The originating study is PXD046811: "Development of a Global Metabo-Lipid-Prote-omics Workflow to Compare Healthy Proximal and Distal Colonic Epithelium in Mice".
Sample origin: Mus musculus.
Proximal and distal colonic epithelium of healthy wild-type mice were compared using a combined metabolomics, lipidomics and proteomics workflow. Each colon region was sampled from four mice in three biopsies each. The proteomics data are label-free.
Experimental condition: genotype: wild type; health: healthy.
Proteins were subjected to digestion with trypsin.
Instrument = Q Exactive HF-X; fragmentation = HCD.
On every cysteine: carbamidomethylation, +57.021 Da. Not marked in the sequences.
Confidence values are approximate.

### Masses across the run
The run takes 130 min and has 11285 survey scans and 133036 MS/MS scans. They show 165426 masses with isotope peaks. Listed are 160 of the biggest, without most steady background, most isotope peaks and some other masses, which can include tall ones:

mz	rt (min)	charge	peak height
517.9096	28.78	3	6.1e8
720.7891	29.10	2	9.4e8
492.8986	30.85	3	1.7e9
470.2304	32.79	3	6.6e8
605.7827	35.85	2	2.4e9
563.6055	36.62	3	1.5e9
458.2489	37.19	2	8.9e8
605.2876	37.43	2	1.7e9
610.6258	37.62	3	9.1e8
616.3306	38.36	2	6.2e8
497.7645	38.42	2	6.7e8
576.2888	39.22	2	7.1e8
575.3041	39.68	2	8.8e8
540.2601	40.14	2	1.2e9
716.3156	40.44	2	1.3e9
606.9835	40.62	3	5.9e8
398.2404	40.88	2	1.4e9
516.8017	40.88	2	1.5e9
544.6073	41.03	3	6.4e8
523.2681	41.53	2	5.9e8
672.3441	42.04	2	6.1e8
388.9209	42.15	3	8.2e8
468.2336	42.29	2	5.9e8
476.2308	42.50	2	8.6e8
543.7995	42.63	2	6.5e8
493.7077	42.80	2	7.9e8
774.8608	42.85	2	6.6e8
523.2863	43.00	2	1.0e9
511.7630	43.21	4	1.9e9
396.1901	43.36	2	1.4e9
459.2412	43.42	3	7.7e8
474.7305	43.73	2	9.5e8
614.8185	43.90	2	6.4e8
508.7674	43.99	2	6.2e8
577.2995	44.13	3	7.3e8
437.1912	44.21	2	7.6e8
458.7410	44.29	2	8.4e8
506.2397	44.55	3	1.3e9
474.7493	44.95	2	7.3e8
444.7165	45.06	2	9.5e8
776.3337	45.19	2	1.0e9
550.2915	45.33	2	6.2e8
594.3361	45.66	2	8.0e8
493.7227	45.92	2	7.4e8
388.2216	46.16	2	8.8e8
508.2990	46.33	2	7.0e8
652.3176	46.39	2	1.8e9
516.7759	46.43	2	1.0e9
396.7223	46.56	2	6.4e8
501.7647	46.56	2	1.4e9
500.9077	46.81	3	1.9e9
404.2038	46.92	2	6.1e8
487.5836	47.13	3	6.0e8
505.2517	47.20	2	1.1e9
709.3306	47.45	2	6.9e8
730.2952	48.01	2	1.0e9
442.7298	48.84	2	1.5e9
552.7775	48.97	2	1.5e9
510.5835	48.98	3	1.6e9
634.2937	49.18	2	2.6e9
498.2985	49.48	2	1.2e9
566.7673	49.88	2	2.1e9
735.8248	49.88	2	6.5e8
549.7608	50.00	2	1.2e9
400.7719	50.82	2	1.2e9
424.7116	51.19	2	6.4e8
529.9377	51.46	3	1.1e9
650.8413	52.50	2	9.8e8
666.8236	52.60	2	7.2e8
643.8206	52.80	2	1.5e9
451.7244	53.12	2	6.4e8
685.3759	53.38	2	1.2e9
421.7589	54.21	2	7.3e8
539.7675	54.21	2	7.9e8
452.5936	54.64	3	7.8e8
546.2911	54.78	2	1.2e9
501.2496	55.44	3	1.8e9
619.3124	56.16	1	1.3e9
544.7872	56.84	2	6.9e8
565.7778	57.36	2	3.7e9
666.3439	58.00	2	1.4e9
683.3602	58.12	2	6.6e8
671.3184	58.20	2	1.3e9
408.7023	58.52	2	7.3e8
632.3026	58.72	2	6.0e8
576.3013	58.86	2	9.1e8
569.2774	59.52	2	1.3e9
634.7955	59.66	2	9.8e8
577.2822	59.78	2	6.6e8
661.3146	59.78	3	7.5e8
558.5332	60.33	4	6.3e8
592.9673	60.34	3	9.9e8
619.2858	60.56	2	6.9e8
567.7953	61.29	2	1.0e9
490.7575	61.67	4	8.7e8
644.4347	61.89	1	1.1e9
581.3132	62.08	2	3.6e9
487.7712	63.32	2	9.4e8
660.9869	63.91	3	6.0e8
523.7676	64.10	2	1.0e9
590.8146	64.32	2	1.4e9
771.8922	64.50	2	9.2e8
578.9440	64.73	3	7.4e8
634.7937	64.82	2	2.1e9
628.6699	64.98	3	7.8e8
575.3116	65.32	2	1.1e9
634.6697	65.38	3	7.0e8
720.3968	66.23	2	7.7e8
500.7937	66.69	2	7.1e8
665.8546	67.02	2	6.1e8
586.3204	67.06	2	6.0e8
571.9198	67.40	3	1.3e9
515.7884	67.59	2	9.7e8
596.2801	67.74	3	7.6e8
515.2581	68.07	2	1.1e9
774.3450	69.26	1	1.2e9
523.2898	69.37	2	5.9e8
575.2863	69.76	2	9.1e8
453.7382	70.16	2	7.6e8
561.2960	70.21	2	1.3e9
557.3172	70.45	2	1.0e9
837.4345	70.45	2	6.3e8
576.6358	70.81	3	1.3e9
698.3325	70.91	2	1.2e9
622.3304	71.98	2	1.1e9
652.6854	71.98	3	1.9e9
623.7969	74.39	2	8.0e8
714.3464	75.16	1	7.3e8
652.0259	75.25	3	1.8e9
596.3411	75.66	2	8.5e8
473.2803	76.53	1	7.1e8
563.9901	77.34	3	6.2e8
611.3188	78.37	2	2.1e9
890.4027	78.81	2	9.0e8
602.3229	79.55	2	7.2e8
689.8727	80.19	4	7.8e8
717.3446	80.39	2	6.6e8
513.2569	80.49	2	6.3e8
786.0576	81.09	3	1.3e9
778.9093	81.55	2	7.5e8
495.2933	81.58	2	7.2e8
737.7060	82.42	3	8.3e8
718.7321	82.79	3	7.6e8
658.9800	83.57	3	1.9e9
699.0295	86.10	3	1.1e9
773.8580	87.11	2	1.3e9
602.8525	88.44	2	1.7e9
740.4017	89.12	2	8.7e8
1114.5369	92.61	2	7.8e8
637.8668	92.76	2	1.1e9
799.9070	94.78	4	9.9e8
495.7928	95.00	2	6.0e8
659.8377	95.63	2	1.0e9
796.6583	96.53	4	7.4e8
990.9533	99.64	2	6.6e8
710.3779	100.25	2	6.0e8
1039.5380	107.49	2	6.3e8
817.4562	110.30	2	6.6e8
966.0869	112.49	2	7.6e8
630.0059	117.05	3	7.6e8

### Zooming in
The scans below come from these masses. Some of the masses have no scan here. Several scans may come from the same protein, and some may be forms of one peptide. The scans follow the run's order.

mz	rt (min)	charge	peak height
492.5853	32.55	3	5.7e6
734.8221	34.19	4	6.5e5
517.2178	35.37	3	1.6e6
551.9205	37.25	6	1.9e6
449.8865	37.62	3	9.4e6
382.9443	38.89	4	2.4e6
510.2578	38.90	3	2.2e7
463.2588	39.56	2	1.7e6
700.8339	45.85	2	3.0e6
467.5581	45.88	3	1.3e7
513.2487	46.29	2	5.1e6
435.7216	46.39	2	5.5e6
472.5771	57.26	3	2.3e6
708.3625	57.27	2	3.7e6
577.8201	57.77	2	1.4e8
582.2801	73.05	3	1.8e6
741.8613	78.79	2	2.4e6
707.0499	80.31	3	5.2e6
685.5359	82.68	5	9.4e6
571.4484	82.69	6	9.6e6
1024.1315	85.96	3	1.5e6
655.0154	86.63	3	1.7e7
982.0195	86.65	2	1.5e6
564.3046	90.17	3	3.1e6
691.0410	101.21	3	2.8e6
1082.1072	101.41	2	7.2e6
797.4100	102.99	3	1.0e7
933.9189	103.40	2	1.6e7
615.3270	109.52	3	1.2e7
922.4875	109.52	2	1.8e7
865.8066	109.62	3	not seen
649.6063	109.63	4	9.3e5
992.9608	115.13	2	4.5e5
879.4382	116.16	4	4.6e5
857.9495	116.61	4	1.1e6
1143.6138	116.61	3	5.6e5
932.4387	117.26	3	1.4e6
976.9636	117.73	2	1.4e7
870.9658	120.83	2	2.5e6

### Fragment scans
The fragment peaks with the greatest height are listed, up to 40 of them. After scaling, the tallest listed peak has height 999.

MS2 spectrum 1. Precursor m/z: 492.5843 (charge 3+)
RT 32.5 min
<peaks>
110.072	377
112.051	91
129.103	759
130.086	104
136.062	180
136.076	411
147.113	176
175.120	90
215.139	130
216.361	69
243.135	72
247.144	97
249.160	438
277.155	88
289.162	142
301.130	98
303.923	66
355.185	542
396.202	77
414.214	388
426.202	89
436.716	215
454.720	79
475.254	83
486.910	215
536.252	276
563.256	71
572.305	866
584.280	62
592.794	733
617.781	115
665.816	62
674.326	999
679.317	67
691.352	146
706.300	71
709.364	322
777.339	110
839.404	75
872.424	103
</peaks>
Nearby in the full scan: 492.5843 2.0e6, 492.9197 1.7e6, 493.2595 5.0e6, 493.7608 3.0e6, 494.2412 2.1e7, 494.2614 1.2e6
Fragment ions: imm Y (136.076); y1 (175.120); y2 (289.162); y7^2 (454.720); prec-NH3^3 (486.910); y8^2 (536.252); y4-H2O (563.256); y9-NH3^2 (584.280); y9^2 (592.794); y10-NH3^2 (665.816); y10^2 (674.326)
Shortlist:
1) KYIYGNRYENR	99%

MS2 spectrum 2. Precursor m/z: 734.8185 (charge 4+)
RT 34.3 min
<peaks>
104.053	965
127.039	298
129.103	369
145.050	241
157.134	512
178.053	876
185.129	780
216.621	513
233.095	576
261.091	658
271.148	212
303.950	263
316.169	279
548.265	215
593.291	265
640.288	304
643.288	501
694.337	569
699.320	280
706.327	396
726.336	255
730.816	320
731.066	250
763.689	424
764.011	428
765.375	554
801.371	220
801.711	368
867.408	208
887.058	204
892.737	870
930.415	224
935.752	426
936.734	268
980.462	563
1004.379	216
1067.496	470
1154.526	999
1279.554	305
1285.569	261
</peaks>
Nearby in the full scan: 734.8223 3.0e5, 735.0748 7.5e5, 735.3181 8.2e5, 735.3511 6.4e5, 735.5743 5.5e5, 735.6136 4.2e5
Fragment ions: imm M (104.053); y1-H2O (129.103); a2 (233.095); b2 (261.091); y12^2 (640.288); y19^3 (706.327); y21^3 (763.689); y22^3 (801.371); y22^3 13C (801.711); y24^3 (892.737); y25^3 (935.752); y12 (1279.554)
Shortlist:
1) MENCLGDSRHEAEKPETSENTETSGK	60%
2) another sequence or form	40%
Looks chimeric with: ALMSSSQATASSSNK/2 at m/z 735.36, with b2 (185.129); b3 (316.169); y6 (593.291); y7 (694.337); y8 (765.375); y10 (980.462); y11 (1067.496); y12 (1154.526); y13 (1285.569)

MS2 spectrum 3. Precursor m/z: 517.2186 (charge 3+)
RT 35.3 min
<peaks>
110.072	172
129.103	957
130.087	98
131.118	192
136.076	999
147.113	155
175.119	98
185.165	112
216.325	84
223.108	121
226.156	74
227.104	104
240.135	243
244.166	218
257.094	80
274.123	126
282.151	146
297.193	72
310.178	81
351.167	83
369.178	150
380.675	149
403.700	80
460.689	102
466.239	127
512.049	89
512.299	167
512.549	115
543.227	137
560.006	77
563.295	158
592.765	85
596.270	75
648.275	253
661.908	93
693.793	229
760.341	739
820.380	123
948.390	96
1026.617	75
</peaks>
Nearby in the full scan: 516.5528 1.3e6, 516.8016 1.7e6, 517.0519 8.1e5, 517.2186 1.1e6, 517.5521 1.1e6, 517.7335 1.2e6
Fragment ions: imm H (110.072); y1-H2O (129.103); y1-NH3 (130.087); imm Y (136.076); y1 (147.113); a2 (223.108); y2 (310.178); y8^2 (543.227); y9^2 (592.765); y11^2 (693.793); y7 (948.390)
Shortlist:
1) YSDVHNCSYNYK	99%

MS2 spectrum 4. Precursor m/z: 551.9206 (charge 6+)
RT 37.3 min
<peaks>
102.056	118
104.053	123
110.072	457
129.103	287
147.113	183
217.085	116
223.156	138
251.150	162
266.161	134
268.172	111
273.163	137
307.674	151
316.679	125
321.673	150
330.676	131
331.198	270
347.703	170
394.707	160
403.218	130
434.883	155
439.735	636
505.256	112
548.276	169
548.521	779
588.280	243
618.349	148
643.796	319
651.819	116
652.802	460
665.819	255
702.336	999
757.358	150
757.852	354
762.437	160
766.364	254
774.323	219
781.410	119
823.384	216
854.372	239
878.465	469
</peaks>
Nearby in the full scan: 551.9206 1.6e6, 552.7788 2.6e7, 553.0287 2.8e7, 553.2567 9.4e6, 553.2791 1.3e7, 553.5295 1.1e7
Fragment ions: imm E (102.056); imm M (104.053); imm H (110.072); y1-H2O (129.103); y1 (147.113); y6^2 (331.198); y7 (762.437)
Shortlist:
1) MENCLGDSRHEAEKPETSENTETSGKIEK	60%
2) another sequence or form	40%

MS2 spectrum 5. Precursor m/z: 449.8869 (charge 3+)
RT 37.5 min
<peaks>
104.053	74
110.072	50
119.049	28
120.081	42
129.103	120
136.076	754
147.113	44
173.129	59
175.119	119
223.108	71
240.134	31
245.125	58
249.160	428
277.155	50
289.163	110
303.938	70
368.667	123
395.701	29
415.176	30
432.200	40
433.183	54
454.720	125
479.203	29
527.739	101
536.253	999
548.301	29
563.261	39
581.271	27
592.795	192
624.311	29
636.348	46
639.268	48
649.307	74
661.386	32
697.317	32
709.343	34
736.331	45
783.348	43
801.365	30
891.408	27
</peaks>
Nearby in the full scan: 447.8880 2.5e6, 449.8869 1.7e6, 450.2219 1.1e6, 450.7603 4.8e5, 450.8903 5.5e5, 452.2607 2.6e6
Compared with scan 1, this peptide measures about 128.09 Da lighter. The peaks in common include that scan's y1, y2, y7^2, y8^2 and y9^2.
Fragment ions: imm Y (136.076); y1 (175.119); a2 (249.160); b2 (277.155); y2 (289.163); y7^2 (454.720); y8-NH3^2 (527.739); y8^2 (536.253); y4-H2O (563.261); y4 (581.271); y9^2 (592.795); y7-NH3 (891.408)
Shortlist:
1) YIYGNRYENR	99%

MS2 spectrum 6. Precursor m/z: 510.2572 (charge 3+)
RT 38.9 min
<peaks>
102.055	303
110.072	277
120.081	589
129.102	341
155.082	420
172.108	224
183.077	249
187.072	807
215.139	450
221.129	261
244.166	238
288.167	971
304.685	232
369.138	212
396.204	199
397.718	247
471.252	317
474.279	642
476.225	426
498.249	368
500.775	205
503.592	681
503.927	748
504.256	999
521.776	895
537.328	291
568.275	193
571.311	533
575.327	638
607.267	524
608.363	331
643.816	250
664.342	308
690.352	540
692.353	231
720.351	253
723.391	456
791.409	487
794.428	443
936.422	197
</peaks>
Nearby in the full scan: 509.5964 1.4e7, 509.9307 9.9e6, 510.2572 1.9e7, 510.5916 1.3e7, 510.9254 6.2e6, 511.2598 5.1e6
Fragment ions: a1 (102.055); imm H (110.072); y1-H2O (129.102); a2 (215.139); y5^2 (288.167); y7^2 (396.204); y4 (474.279); b4-H2O (476.225); prec-H2O^3 (504.256); y5 (575.327); b5-H2O (607.267); y11^2 (643.816); y6 (690.352); b6-H2O (720.351); y7 (791.409); b8-H2O (936.422)
Shortlist:
1) ELNHMLTDTGNRK	90%
Looks chimeric with: QAGEVTFADAHRPK/3 at m/z 509.60, with y2 (244.166); y4 (537.328); y5 (608.363); y6 (723.391); y7 (794.428)

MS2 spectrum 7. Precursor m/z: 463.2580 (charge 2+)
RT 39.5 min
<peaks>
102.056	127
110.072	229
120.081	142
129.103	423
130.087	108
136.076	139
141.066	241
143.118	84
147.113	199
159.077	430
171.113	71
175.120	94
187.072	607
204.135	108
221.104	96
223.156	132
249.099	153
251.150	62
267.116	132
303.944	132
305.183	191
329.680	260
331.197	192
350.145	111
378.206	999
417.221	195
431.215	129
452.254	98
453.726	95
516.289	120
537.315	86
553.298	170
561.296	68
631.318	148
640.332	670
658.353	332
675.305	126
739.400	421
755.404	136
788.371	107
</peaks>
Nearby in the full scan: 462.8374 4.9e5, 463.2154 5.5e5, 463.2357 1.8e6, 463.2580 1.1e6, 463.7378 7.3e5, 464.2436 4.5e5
Fragment ions: imm E (102.056); a2 (143.118); b2 (171.113); y1 (175.120); y6^2 (329.680); y7^2 (378.206); y5 (561.296); y6 (658.353); y7 (755.404)
Shortlist:
1) VAPPTVEGR	99%
Looks chimeric with: GEVSTFTGK/2 at m/z 463.24, with y1 (147.113); b2 (187.072); y2 (204.135); y3 (305.183); y4 (452.254); y5 (553.298); y6 (640.332); y7 (739.400)

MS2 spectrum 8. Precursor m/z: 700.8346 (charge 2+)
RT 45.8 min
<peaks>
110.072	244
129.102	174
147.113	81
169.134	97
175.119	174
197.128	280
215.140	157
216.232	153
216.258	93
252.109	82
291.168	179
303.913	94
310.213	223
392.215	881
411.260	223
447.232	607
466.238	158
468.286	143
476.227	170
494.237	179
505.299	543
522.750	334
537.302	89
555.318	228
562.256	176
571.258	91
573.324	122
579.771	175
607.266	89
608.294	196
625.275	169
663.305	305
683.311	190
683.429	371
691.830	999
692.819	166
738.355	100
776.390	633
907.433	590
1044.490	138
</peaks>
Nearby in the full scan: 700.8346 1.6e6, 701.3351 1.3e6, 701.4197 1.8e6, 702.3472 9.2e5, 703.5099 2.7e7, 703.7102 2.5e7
Compared with scan 6, the neutral mass is about 128.10 Da lighter. Moved by the same mass, divided by the ion's charge: that scan's y5 to 447.232 (y4 here), y6 to 562.256 (y5 here), y7 to 663.305 (y6 here), y11^2 to 579.771 (y10^2 here).
Fragment ions: imm H (110.072); y1 (175.119); a2 (215.140); int. NH (252.109); y4 (447.232); a4 (466.238); b4-H2O (476.227); b4 (494.237); y9^2 (522.750); y5 (562.256); y10-NH3^2 (571.258); y10^2 (579.771); b5-H2O (607.266); b5 (625.275); y6 (663.305); prec-H2O^2 (691.830); b6 (738.355); y7 (776.390); y8 (907.433); y9 (1044.490)
Shortlist:
1) ELNHMLTDTGNR	99%

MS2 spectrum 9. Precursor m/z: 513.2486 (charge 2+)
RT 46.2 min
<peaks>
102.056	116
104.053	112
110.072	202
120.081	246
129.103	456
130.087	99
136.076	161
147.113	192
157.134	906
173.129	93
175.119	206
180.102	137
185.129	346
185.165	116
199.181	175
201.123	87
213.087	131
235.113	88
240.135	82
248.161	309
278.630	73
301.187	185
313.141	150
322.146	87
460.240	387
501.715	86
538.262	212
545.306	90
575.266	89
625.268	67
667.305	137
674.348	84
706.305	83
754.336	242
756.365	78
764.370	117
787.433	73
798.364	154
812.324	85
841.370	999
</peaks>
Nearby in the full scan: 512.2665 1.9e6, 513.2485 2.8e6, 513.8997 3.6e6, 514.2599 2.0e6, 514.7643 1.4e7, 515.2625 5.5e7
Fragment ions: imm E (102.056); imm F (120.081); a2 (157.134); int. LS-CO (173.129); y1 (175.119); b2 (185.129); int. LS (201.123); y4 (538.262); b6 (575.266); y5 (667.305); y6 (754.336); y7 (841.370)
Shortlist:
1) ALSSESFER	99%

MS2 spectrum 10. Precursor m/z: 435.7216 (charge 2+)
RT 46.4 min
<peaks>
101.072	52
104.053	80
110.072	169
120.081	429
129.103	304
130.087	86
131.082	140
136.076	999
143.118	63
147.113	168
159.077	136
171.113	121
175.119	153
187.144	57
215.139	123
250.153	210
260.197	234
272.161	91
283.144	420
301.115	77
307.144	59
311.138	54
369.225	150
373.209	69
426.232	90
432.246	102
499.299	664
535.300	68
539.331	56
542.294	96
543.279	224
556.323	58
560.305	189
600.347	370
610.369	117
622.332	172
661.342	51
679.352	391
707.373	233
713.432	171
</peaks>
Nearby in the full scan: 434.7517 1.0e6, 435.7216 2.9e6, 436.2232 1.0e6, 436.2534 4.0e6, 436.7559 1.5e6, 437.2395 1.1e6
Fragment ions: imm Q (101.072); imm F (120.081); y1-H2O (129.103); y1-NH3 (130.087); imm Y (136.076); y1 (147.113); y2 (260.197); a2 (283.144); int. QGD (301.115); b2 (311.138); y4 (432.246); y5-H2O (542.294); y5-NH3 (543.279); y5 (560.305); y6 (707.373)
Shortlist:
1) YFQGDLK	99%
Looks chimeric with: SAITPGGLR/2 at m/z 436.25, with b2 (159.077); y1 (175.119); b3 (272.161); b4 (373.209); y5 (499.299); y6 (600.347); y7 (713.432)

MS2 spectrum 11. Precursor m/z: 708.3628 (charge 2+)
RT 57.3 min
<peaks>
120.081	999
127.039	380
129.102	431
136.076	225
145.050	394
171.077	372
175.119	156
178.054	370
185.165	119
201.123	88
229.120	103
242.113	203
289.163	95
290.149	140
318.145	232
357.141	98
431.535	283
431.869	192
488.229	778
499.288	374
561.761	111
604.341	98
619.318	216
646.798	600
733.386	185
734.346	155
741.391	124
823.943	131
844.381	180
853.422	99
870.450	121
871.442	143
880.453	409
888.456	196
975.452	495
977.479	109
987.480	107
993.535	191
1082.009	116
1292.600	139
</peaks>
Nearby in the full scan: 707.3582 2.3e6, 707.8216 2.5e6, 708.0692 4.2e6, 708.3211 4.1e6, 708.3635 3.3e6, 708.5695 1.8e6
Fragment ions: imm F (120.081); imm Y (136.076); y1 (175.119); b3-H2O (242.113); y5 (604.341); y6 (733.386); y7 (880.453); y8 (993.535)
Shortlist:
1) ASTYLFEATEKR	90%

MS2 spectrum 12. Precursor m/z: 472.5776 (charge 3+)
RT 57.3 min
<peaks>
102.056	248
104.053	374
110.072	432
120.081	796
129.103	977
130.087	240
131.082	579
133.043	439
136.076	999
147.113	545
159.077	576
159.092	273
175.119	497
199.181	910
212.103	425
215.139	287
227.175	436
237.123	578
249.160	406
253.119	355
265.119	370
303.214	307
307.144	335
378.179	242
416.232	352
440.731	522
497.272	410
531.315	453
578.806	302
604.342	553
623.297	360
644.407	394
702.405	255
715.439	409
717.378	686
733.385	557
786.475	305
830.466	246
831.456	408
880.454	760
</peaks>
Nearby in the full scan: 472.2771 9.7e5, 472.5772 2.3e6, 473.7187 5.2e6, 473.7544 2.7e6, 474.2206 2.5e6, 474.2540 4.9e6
Same neutral mass as scan 11, at another charge and at about the same time. Shared peaks include scan 11's y1, y5, y6 and y7.
Fragment ions: imm E (102.056); imm F (120.081); a2 (131.082); imm Y (136.076); b2 (159.077); y1 (175.119); y2 (303.214); y7^2 (440.731); y8^2 (497.272); y9^2 (578.806); y5 (604.342); y6 (733.385); y7 (880.454)
Shortlist:
1) ASTYLFEATEKR	99%

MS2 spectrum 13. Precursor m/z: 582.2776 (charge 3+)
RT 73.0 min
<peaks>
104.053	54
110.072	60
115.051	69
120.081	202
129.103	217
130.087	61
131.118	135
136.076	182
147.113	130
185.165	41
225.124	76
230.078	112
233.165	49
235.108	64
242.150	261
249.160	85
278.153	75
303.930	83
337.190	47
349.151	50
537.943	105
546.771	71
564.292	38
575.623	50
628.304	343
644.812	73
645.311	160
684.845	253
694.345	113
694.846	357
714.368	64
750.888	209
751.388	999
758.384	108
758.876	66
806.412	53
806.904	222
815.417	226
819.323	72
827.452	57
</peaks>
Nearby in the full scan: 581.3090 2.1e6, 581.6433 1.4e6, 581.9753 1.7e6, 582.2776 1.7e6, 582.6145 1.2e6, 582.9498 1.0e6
Fragment ions: imm M (104.053); b2 (115.051); imm F (120.081); y1-H2O (129.103); y1-NH3 (130.087); imm Y (136.076); y1 (147.113); b3 (230.078); y2 (278.153); y9^2 (546.771); y10^2 (628.304); y11^2 (684.845); y12^2 (758.384)
Shortlist:
1) GGDFLYSDREVEVMK	99%

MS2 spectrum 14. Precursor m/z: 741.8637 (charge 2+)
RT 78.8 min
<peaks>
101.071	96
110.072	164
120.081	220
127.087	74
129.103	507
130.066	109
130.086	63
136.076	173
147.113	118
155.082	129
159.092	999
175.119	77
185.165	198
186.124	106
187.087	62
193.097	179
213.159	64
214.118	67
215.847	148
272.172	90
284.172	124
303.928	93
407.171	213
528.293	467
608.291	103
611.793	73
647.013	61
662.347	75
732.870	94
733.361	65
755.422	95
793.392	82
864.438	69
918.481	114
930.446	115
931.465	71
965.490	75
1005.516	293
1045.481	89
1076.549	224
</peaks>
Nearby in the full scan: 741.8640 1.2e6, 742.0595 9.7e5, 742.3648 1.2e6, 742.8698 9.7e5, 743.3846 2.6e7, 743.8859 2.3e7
Fragment ions: imm H (110.072); imm F (120.081); y1-H2O (129.103); y1-NH3 (130.086); imm Y (136.076); y1 (147.113); imm W (159.092); a2 (193.097); y2 (284.172); b3 (407.171); y4 (528.293); y6 (755.422); y7 (918.481); y8 (1005.516); y9 (1076.549)
Shortlist:
1) GYWASYNIPFHK	99%

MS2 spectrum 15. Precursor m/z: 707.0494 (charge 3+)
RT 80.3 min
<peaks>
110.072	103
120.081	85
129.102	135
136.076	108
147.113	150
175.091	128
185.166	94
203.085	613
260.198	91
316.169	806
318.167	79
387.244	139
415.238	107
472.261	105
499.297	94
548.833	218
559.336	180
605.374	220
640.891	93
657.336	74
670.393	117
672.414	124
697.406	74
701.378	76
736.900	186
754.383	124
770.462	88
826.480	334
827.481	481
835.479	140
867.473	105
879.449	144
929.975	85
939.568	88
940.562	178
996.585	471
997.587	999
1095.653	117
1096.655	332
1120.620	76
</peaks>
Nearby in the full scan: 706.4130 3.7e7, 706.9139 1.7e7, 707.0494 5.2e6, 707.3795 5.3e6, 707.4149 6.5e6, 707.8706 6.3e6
Fragment ions: imm H (110.072); imm Y (136.076); y5 (559.336); b6 (657.336); y6 (672.414); prec-NH3^3 (701.378); y7 (835.479); y10 (1120.620)
Shortlist:
1) HTGYVVTQLDGLYLGAQKR	90%
Looks chimeric with: MALVGLGVSHSVLK/2 at m/z 705.91, with y1 (147.113); b2 (203.085); y2 (260.198); b3 (316.169); b4 (415.238); b5 (472.261); y6 (670.393); y8 (826.480); y9 (939.568); y10 (996.585); y11 (1095.653)

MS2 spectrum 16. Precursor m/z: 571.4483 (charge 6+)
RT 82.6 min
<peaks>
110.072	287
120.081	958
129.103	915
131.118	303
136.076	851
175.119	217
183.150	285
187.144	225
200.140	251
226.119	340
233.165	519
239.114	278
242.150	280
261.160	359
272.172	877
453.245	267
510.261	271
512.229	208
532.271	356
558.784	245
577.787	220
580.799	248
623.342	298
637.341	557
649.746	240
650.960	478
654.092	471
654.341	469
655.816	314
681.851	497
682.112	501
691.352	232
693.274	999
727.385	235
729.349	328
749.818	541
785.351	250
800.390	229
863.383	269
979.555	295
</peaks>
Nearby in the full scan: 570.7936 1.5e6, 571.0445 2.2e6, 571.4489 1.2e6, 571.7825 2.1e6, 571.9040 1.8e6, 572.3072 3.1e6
Fragment ions: imm H (110.072); y1 (175.119); int. PQNL (453.245); y8^2 (512.229); b10^2 (532.271); b11^2 (580.799); b12^2 (637.341); y16^3 (650.960); y11^2 (693.274); y12^2 (749.818); y6 (785.351); y14^2 (863.383)
Shortlist:
1) VSIHSLGHMTPILSPQNLLSCDTHHQQGCR	90%

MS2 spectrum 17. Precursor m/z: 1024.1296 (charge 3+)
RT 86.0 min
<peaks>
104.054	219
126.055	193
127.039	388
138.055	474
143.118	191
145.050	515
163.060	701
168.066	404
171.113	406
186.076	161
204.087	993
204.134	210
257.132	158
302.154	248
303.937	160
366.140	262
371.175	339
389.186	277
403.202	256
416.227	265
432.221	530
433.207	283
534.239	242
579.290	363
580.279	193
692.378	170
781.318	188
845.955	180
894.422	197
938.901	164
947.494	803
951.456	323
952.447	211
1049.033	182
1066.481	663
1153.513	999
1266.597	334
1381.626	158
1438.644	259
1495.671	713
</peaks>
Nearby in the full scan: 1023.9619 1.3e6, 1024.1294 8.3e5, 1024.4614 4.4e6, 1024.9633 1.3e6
Fragment ions: nothing assigned
Shortlist: no peptide assigned

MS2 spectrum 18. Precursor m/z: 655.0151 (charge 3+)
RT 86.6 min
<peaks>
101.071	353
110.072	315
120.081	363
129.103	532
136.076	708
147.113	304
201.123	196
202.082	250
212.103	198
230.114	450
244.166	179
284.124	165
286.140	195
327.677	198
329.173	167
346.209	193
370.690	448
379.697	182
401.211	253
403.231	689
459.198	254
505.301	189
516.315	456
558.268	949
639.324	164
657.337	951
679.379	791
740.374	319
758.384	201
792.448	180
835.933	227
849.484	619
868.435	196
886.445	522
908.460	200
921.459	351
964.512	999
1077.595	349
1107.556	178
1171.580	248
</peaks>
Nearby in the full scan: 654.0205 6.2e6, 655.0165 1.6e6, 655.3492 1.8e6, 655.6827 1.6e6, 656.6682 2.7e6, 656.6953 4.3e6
Relative to scan 15, this peptide measures about 156.10 Da lighter. Shared peaks include scan 15's b6. Moved by the same mass: that scan's y5 to 403.231 (y4 here), y6 to 516.315 (y5 here), y7 to 679.379 (y6 here), y10 to 964.512 (y9 here).
Fragment ions: imm Q (101.071); imm H (110.072); y1-H2O (129.103); imm Y (136.076); y1 (147.113); int. VT (201.123); int. TQ-H2O (212.103); int. TQ (230.114); int. LDG (286.140); b6^2 (329.173); y3 (346.209); b7-H2O^2 (370.690); b7^2 (379.697); y4 (403.231); b4 (459.198); y5 (516.315); b5 (558.268); b6-H2O (639.324); b6 (657.337); y6 (679.379); b7-H2O (740.374); b7 (758.384); b16-H2O^2 (835.933); y8 (849.484); b8-H2O (868.435); b8 (886.445); y9 (964.512); y10 (1077.595); b11 (1171.580)
Shortlist:
1) HTGYVVTQLDGLYLGAQK	99%

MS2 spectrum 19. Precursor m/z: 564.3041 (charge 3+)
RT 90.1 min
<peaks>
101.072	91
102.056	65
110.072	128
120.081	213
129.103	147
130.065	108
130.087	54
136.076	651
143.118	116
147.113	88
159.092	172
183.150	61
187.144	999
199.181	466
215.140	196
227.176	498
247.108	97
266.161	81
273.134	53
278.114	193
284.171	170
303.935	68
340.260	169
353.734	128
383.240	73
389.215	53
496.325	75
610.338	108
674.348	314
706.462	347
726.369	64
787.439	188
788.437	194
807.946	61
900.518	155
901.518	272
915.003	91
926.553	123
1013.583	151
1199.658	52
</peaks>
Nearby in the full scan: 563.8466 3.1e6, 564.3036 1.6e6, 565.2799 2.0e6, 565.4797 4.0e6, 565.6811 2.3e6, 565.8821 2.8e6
Fragment ions: imm H (110.072); y1-H2O (129.103); y1-NH3 (130.087); imm Y (136.076); y1 (147.113); imm W (159.092); a2 (187.144); b2 (215.140); y2-H2O (266.161); int. YN (278.114); y2 (284.171); y6^2 (353.734); y3 (383.240); y4 (496.325); y6 (706.462); y8 (926.553); y9 (1013.583); y10 (1199.658)
Shortlist:
1) TIYNWSGYPLLVHK	99%
Looks chimeric with: ILLLGLDNAGK/2 at m/z 563.85, with b2 (227.176); b3 (340.260); y4 (389.215); y7 (674.348); y9 (900.518)

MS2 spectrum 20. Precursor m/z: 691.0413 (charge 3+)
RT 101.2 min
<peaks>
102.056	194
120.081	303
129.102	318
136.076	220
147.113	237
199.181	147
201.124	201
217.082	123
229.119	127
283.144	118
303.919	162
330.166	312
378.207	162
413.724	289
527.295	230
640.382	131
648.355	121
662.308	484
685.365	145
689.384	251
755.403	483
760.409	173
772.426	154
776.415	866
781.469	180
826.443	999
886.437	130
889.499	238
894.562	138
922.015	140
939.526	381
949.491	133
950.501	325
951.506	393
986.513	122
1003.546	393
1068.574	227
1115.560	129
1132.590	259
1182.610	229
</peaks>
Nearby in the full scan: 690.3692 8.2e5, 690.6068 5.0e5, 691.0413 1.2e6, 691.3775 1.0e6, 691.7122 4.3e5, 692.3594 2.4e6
Fragment ions: imm E (102.056); y1-H2O (129.102); y1 (147.113); int. LS (201.124); int. LD (229.119); b7^2 (378.207); b8^2 (413.724); b5 (527.295); b6 (640.382); b12^2 (648.355); prec-NH3^3 (685.365); y6 (689.384); b7 (755.403); y7 (776.415); b8 (826.443); y8 (889.499); b9 (939.526); y9-NH3 (986.513); y9 (1003.546); b10 (1068.574); y10-NH3 (1115.560); y10 (1132.590); b11 (1182.610)
Shortlist:
1) ARDAILDALENLSGDELKK	99%

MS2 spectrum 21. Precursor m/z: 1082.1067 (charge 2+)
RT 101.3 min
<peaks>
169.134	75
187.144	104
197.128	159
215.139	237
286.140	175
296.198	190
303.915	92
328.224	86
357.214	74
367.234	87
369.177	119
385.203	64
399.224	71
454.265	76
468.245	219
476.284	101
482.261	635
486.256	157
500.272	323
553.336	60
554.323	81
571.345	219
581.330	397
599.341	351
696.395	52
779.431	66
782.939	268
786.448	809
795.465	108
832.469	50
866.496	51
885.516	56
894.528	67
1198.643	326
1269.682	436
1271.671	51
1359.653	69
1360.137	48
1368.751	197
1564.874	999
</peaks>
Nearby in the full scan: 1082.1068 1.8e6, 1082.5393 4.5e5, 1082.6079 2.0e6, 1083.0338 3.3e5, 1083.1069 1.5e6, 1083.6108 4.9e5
Fragment ions: a2 (187.144); b2-H2O (197.128); b2 (215.139); int. LGD (286.140); int. VPV (296.198); b3 (328.224); b4-H2O (367.234); int. GDVP (369.177); int. LLGD (399.224); y4 (476.284); b5-H2O (482.261); b5 (500.272); a6 (571.345); b6-H2O (581.330); b6 (599.341); b7 (696.395); y15^2 (782.939); y7 (786.448); b8 (795.465); y16^2 (832.469); y8 (885.516); b9 (894.528); y11 (1198.643); y12 (1269.682); y13 (1368.751); y15 (1564.874)
Shortlist:
1) TLLGDVPVVADPTVPNVTVTR	99%

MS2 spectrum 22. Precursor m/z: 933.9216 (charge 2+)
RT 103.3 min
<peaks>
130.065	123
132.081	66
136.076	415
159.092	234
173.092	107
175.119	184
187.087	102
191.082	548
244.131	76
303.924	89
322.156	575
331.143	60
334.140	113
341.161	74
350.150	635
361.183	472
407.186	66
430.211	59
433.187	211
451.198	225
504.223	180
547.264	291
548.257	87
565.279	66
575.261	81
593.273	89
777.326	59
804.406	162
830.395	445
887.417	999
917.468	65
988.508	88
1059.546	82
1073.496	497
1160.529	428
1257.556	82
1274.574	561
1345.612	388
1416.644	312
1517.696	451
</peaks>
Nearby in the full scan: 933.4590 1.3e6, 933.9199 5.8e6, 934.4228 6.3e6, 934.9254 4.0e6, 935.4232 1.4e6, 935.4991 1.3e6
Fragment ions: imm Y (136.076); imm W (159.092); int. TA (173.092); y1 (175.119); int. TAA (244.131); a2 (322.156); int. SWG (331.143); int. WGP (341.161); b2 (350.150); y3 (361.183); int. WTAA (430.211); b3-H2O (433.187); b3 (451.198); b4-H2O (504.223); y4 (547.264); a5 (565.279); b5-H2O (575.261); b5 (593.273); b7-NH3 (777.326); y6 (830.395); y7 (887.417); y8 (1073.496); y9 (1160.529); y10-NH3 (1257.556); y10 (1274.574); y11 (1345.612); y12 (1416.644); y13 (1517.696)
Shortlist:
1) YWTAANSWGPWWGER	99%

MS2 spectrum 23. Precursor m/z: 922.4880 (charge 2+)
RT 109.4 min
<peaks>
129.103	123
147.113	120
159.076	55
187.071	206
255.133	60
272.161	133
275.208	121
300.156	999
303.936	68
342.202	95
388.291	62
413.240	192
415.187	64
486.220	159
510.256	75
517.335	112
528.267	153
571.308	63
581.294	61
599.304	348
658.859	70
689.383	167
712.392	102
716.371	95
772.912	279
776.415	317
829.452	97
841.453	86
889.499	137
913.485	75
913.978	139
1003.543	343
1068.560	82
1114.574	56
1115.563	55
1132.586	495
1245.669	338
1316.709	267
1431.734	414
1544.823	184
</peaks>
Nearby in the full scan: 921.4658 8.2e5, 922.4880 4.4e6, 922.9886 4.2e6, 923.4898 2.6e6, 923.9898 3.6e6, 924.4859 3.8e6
Relative to scan 20, the neutral mass is about 227.14 Da lighter. Shared peaks include scan 20's y1, y6, y7, y8, y9 and y10. Shifted by that mass: that scan's b5 to 300.156 (b3 here), b6 to 413.240 (b4 here), b7 to 528.267 (b5 here), b8 to 599.304 (b6 here), b9 to 712.392 (b7 here).
Fragment ions: y1-H2O (129.103); y1 (147.113); a2 (159.076); b2 (187.071); a3 (272.161); y2 (275.208); b3 (300.156); int. ILD (342.202); y3 (388.291); b4 (413.240); b5-H2O (510.256); y4 (517.335); b5 (528.267); a6 (571.308); b6-H2O (581.294); b6 (599.304); y12^2 (658.859); y6 (689.383); b7 (712.392); y13^2 (716.371); y14^2 (772.912); y7 (776.415); y15^2 (829.452); y8 (889.499); prec-H2O^2 (913.485); prec-NH3^2 (913.978); y9 (1003.543); b10 (1068.560); y10-H2O (1114.574); y10-NH3 (1115.563); y10 (1132.586); y11 (1245.669); y12 (1316.709); y13 (1431.734); y14 (1544.823)
Shortlist:
1) DAILDALENLSGDELKK	99%

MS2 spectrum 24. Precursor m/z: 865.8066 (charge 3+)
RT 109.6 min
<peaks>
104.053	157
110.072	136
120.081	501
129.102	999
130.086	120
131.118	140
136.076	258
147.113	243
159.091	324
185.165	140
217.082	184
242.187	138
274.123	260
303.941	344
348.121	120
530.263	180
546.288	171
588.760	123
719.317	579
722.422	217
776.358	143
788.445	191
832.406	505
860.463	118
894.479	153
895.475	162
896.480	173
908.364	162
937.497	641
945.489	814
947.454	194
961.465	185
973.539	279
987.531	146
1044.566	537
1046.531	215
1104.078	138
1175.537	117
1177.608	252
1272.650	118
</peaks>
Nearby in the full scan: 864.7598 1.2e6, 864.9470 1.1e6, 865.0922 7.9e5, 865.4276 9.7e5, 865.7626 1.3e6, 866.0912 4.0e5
Fragment ions: imm F (120.081); y1-H2O (129.102); y1-NH3 (130.086); y1 (147.113); imm W (159.091); b2 (242.187); b6 (722.422); y16^2 (937.497); b16-NH3^2 (947.454); y19^2 (1104.078); y20^2 (1177.608)
Shortlist:
1) KLFSFVPSWNLTCKDSLLQALK	60%
2) another sequence or form	40%

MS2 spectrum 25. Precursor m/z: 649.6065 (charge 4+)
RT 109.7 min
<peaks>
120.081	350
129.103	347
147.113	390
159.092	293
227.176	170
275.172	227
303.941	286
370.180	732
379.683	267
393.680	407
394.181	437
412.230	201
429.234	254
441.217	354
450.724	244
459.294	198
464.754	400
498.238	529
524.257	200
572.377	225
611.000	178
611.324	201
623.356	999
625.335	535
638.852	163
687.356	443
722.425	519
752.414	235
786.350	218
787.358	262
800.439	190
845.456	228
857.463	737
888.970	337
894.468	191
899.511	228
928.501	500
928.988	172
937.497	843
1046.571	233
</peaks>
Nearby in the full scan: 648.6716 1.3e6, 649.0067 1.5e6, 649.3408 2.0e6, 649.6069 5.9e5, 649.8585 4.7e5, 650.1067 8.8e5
Fragment ions: imm F (120.081); y1-H2O (129.103); y1 (147.113); imm W (159.092); int. LL (227.176); int. DSLL (429.234); y4 (459.294); y5 (572.377); b5 (623.356); y16^3 (625.335); y11^2 (638.852); b6 (722.425); y13^2 (752.414); y14^2 (845.456); y15^2 (888.970); y16-NH3^2 (928.988); y16^2 (937.497)
Shortlist:
1) KLFSFVPSWNLTCKDSLLQALK	90%

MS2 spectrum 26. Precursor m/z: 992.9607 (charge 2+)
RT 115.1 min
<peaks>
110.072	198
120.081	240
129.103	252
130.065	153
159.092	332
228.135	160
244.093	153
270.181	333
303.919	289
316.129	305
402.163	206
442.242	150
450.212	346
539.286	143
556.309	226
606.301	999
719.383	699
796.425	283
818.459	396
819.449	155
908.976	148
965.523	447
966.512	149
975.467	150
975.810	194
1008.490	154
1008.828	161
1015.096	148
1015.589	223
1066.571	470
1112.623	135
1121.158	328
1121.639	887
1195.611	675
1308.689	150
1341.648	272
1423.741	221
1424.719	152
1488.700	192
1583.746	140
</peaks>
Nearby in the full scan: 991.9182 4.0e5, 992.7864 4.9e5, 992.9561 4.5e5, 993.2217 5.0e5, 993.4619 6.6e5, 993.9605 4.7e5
Fragment ions: imm F (120.081); imm W (159.092); int. NE (244.093); int. VLG (270.181); b4 (402.163); y3 (450.212); y5 (606.301); y6 (719.383); y7 (818.459); y8 (965.523); y9 (1066.571); y10 (1195.611); y11 (1308.689); y12 (1423.741); y13 (1583.746)
Shortlist:
1) GTNECDIETFVLGVW[+31.9898]GR	85%
2) another sequence or form	15%

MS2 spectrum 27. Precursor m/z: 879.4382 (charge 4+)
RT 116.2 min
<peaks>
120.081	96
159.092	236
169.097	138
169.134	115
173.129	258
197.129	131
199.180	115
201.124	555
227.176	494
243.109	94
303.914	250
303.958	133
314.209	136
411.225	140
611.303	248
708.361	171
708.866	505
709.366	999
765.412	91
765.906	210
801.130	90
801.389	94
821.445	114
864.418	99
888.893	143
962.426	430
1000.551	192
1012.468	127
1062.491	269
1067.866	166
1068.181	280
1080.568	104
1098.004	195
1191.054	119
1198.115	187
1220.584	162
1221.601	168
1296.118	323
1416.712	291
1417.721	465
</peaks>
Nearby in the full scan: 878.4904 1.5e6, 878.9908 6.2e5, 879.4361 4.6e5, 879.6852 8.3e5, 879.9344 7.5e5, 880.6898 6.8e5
Fragment ions: imm F (120.081); imm W (159.092); a2 (173.129); b2 (201.124); b3 (314.209); int. PALE (411.225); int. PALEAE (611.303); y22^3 (864.418); y15^2 (888.893); y16^2 (962.426); y18^2 (1062.491); y19^2 (1098.004); y20^2 (1191.054); y22^2 (1296.118)
Shortlist:
1) SLLPALEAEPLWATVFSSQSHHEVTMSYPMR	90%

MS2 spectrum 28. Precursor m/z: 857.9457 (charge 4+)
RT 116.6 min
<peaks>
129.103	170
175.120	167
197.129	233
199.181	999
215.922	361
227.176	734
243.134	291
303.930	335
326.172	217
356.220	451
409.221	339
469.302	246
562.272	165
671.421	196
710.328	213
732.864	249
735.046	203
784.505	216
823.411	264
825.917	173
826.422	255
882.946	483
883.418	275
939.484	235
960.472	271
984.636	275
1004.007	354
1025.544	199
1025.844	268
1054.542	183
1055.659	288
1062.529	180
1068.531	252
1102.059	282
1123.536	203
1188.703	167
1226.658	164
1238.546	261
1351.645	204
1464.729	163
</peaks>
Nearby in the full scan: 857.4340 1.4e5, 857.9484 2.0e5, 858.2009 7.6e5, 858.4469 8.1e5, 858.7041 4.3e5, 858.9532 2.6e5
Fragment ions: y1 (175.120); int. PV (197.129); a2 (199.181); b2 (227.176); int. LE (243.134); int. PVE (326.172); b3 (356.220); y3 (409.221); b4 (469.302); y8^2 (562.272); y5 (710.328); y11^2 (732.864); y18^3 (735.046); y6 (823.411); y13^2 (825.917); y13^2 13C (826.422); y14^2 (882.946); y15^2 (939.484); y7 (960.472); y16^2 (1004.007); y18^2 (1102.059); y8 (1123.536); b11 (1226.658); y9 (1238.546); y10 (1351.645); y11 (1464.729)
Shortlist:
1) LLELLEKGENSPVEINSVLLDYHLWDYAR	90%

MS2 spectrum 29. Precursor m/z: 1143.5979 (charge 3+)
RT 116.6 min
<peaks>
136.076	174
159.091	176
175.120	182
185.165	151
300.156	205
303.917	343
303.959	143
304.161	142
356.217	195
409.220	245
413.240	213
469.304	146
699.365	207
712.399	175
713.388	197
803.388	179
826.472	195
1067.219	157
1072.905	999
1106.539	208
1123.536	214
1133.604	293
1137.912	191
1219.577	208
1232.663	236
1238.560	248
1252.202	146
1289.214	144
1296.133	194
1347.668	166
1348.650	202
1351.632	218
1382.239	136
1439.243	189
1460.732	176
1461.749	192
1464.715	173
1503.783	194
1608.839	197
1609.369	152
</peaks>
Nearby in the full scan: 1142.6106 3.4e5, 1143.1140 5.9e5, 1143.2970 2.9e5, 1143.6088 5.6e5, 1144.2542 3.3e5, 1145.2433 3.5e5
Same neutral mass as scan 28, at another charge and at about the same time. Recurring here: that scan's b3, b4, y1, y3, y8, y9, y10 and y11.
Fragment ions: imm Y (136.076); imm W (159.091); y1 (175.120); b3 (356.217); y3 (409.220); b4 (469.304); y8 (1123.536); prec-NH3^3 (1137.912); y9 (1238.560); y10 (1351.632); y11 (1464.715)
Shortlist:
1) LLELLEKGENSPVEINSVLLDYHLWDYAR	90%

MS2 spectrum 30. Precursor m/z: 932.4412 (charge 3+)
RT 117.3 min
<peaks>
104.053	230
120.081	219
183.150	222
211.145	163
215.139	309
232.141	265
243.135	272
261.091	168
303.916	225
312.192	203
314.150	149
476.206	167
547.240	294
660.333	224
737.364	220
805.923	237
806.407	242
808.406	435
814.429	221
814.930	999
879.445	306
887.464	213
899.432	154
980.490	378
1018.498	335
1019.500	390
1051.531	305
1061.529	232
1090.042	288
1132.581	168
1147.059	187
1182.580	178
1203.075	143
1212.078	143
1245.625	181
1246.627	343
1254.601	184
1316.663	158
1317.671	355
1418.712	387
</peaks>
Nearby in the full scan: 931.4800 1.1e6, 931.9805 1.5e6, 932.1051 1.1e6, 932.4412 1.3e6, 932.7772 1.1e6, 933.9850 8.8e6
Fragment ions: imm M (104.053); imm F (120.081); a2 (215.139); b2 (243.135); y14^2 (899.432); y17^2 (1061.529); y18^2 (1090.042); y19^2 (1147.059); b11 (1182.580); y20-NH3^2 (1203.075); y9 (1254.601)
Shortlist:
1) ELMENGPVQALMEVHEDFFLYQR	90%
Looks chimeric with: EKLCYVALDFENEMATAASSSSLEK/3 at m/z 931.77, with y8 (808.406); y9 (879.445); y10 (980.490); y11 (1051.531)

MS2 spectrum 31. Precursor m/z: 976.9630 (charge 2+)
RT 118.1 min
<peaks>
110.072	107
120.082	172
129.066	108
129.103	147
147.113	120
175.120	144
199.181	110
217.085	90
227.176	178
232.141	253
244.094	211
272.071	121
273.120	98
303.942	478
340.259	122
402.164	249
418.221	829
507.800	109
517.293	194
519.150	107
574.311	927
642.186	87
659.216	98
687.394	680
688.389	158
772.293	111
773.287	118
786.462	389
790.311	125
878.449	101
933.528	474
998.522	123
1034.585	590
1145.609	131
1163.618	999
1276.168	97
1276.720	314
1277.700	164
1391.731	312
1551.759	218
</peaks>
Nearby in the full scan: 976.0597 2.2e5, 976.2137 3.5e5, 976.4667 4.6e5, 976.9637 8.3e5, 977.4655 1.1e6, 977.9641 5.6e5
Compared with scan 26, the neutral mass is about 32.00 Da lighter. The peaks in common include scan 26's b4. Moved by the same mass: that scan's y3 to 418.221, y5 to 574.311, y6 to 687.394, y7 to 786.462, y8 to 933.528.
Fragment ions: imm F (120.082); y1 (175.120); y2 (232.141); int. NE (244.094); b3 (273.120); b4 (402.164); y3 (418.221); y4 (517.293); int. NECD (519.150); y5 (574.311); b6-H2O (659.216); y6 (687.394); b7-H2O (772.293); b7-NH3 (773.287); y7 (786.462); b7 (790.311); y8 (933.528); y9 (1034.585); y10-H2O (1145.609); y10 (1163.618); y11 (1276.720); y12 (1391.731); y13 (1551.759)
Shortlist:
1) GTNECDIETFVLGVWGR	99%

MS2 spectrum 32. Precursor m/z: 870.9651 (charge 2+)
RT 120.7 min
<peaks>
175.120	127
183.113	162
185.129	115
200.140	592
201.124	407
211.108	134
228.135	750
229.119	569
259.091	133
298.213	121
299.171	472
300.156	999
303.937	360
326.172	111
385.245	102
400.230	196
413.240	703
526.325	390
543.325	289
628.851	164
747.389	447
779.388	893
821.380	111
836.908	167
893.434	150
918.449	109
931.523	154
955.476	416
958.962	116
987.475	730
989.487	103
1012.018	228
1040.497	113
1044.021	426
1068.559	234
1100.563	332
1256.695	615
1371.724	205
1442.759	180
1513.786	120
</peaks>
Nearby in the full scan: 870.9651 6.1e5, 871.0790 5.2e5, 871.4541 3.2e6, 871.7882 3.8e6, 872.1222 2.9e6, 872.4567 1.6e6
Fragment ions: a2 (200.140); b2-NH3 (211.108); b2 (228.135); b3 (299.171); int. PDL (326.172); y11^2 (628.851); y8 (931.523); y11 (1256.695); y12 (1371.724); y13 (1442.759); y14 (1513.786)
Shortlist:
1) NLAADPDLAQVLEMLK	90%
Looks chimeric with: DLAILLGMLDPVEKDANNM[+15.9949]PVTAR/3 at m/z 871.45, with y1 (175.120); b2 (229.119); b3 (300.156); b4 (413.240); b5 (526.325); y5 (543.325); y8 (918.449); y9 (989.487)

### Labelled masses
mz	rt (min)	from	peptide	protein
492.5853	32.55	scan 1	KYIYGNRYENR	Gpa33
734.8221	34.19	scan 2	MENCLGDSRHEAEKPETSENTETSGK (uncertain)	Lima1, if the peptide is right
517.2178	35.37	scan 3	YSDVHNCSYNYK	Zfand6
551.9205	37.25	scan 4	MENCLGDSRHEAEKPETSENTETSGKIEK (uncertain)	Lima1, if the peptide is right
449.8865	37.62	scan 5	YIYGNRYENR	Gpa33
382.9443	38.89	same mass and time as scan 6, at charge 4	ELNHMLTDTGNRK	S100a16
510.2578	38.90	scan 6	ELNHMLTDTGNRK	S100a16
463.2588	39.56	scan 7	VAPPTVEGR	Clca4a
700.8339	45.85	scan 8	ELNHMLTDTGNR	S100a16
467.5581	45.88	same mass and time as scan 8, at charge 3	ELNHMLTDTGNR	S100a16
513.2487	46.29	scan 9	ALSSESFER	Pdk3
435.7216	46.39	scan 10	YFQGDLK	Pdk3 (or a close relative)
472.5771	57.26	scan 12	ASTYLFEATEKR	Clca4a
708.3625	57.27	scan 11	ASTYLFEATEKR	Clca4a
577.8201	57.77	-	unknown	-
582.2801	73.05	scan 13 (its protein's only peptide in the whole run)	GGDFLYSDREVEVMK	Cutc (rests on one peptide)
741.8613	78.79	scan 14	GYWASYNIPFHK	Plbd1
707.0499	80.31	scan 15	HTGYVVTQLDGLYLGAQKR	Plbd1
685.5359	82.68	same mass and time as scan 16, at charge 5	VSIHSLGHMTPILSPQNLLSCDTHHQQGCR	Tinagl1
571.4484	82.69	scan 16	VSIHSLGHMTPILSPQNLLSCDTHHQQGCR	Tinagl1
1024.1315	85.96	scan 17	unknown	-
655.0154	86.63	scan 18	HTGYVVTQLDGLYLGAQK	Plbd1
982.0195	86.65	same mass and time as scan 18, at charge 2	HTGYVVTQLDGLYLGAQK	Plbd1
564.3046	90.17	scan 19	TIYNWSGYPLLVHK	Plbd1
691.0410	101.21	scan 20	ARDAILDALENLSGDELKK	Pycard
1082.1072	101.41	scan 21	TLLGDVPVVADPTVPNVTVTR	Arhgdib
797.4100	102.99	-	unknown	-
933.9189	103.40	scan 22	YWTAANSWGPWWGER	Tinagl1
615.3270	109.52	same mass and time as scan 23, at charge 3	DAILDALENLSGDELKK	Pycard
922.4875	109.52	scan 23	DAILDALENLSGDELKK	Pycard
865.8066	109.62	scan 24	KLFSFVPSWNLTCKDSLLQALK (uncertain)	Pycard, if the peptide is right
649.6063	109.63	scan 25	KLFSFVPSWNLTCKDSLLQALK	Pycard
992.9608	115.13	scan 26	GTNECDIETFVLGVW[+31.9898]GR	Tinagl1
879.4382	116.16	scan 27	SLLPALEAEPLWATVFSSQSHHEVTMSYPMR	Sgsh
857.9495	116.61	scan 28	LLELLEKGENSPVEINSVLLDYHLWDYAR	QNG1
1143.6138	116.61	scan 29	LLELLEKGENSPVEINSVLLDYHLWDYAR	QNG1
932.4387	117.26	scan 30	ELMENGPVQALMEVHEDFFLYQR	Tinagl1
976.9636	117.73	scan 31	GTNECDIETFVLGVWGR	Tinagl1
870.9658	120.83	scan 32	NLAADPDLAQVLEMLK	Sgsh

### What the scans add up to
- Scans 1 and 5: 2 peptides of Cell surface A33 antigen (Gpa33, Q9JKA5). These scans cover residues 78-88 of its 319 residues.
- Scans 6 and 8: 2 peptides of Protein S100-A16 (S100a16, Q9D708). These scans cover residues 45-57 of its 124 residues.
- Scans 7, 11 and 12: 2 peptides of Calcium-activated chloride channel regulator 4A (Clca4a, Q6Q473). These scans cover residues 60-71 and 106-114 of its 924 residues.
- Scans 9 and 10: 2 peptides of [Pyruvate dehydrogenase (acetyl-transferring)] kinase isozyme 3, mitochondrial (Pdk3, Q922H2). These scans cover residues 337-343 and 360-368 of its 415 residues. 1 of the peptides could also come from a close relative.
- Scans 14, 15, 18 and 19: 4 peptides of Phospholipase B-like 1 (Plbd1, Q8VCI0). These scans cover residues 162-180 and 397-422 of its 550 residues.
- Scans 16, 22, 26, 30 and 31: 4 peptides of Tubulointerstitial nephritis antigen-like (Tinagl1, Q99JR5). These scans cover residues 241-270, 355-377, 419-433 and 441-457 of its 466 residues.
- Scans 20, 23 and 25: 3 peptides of Apoptosis-associated speck-like protein containing a CARD (Pycard, Q9EPB4). These scans cover residues 4-22 and 159-180 of its 193 residues. Scan 24 may belong here too.
- Scans 27 and 32: 2 peptides of Heparan N-sulfatase (Sgsh, Q9EQ08). These scans cover residues 347-377 and 450-465 of its 502 residues.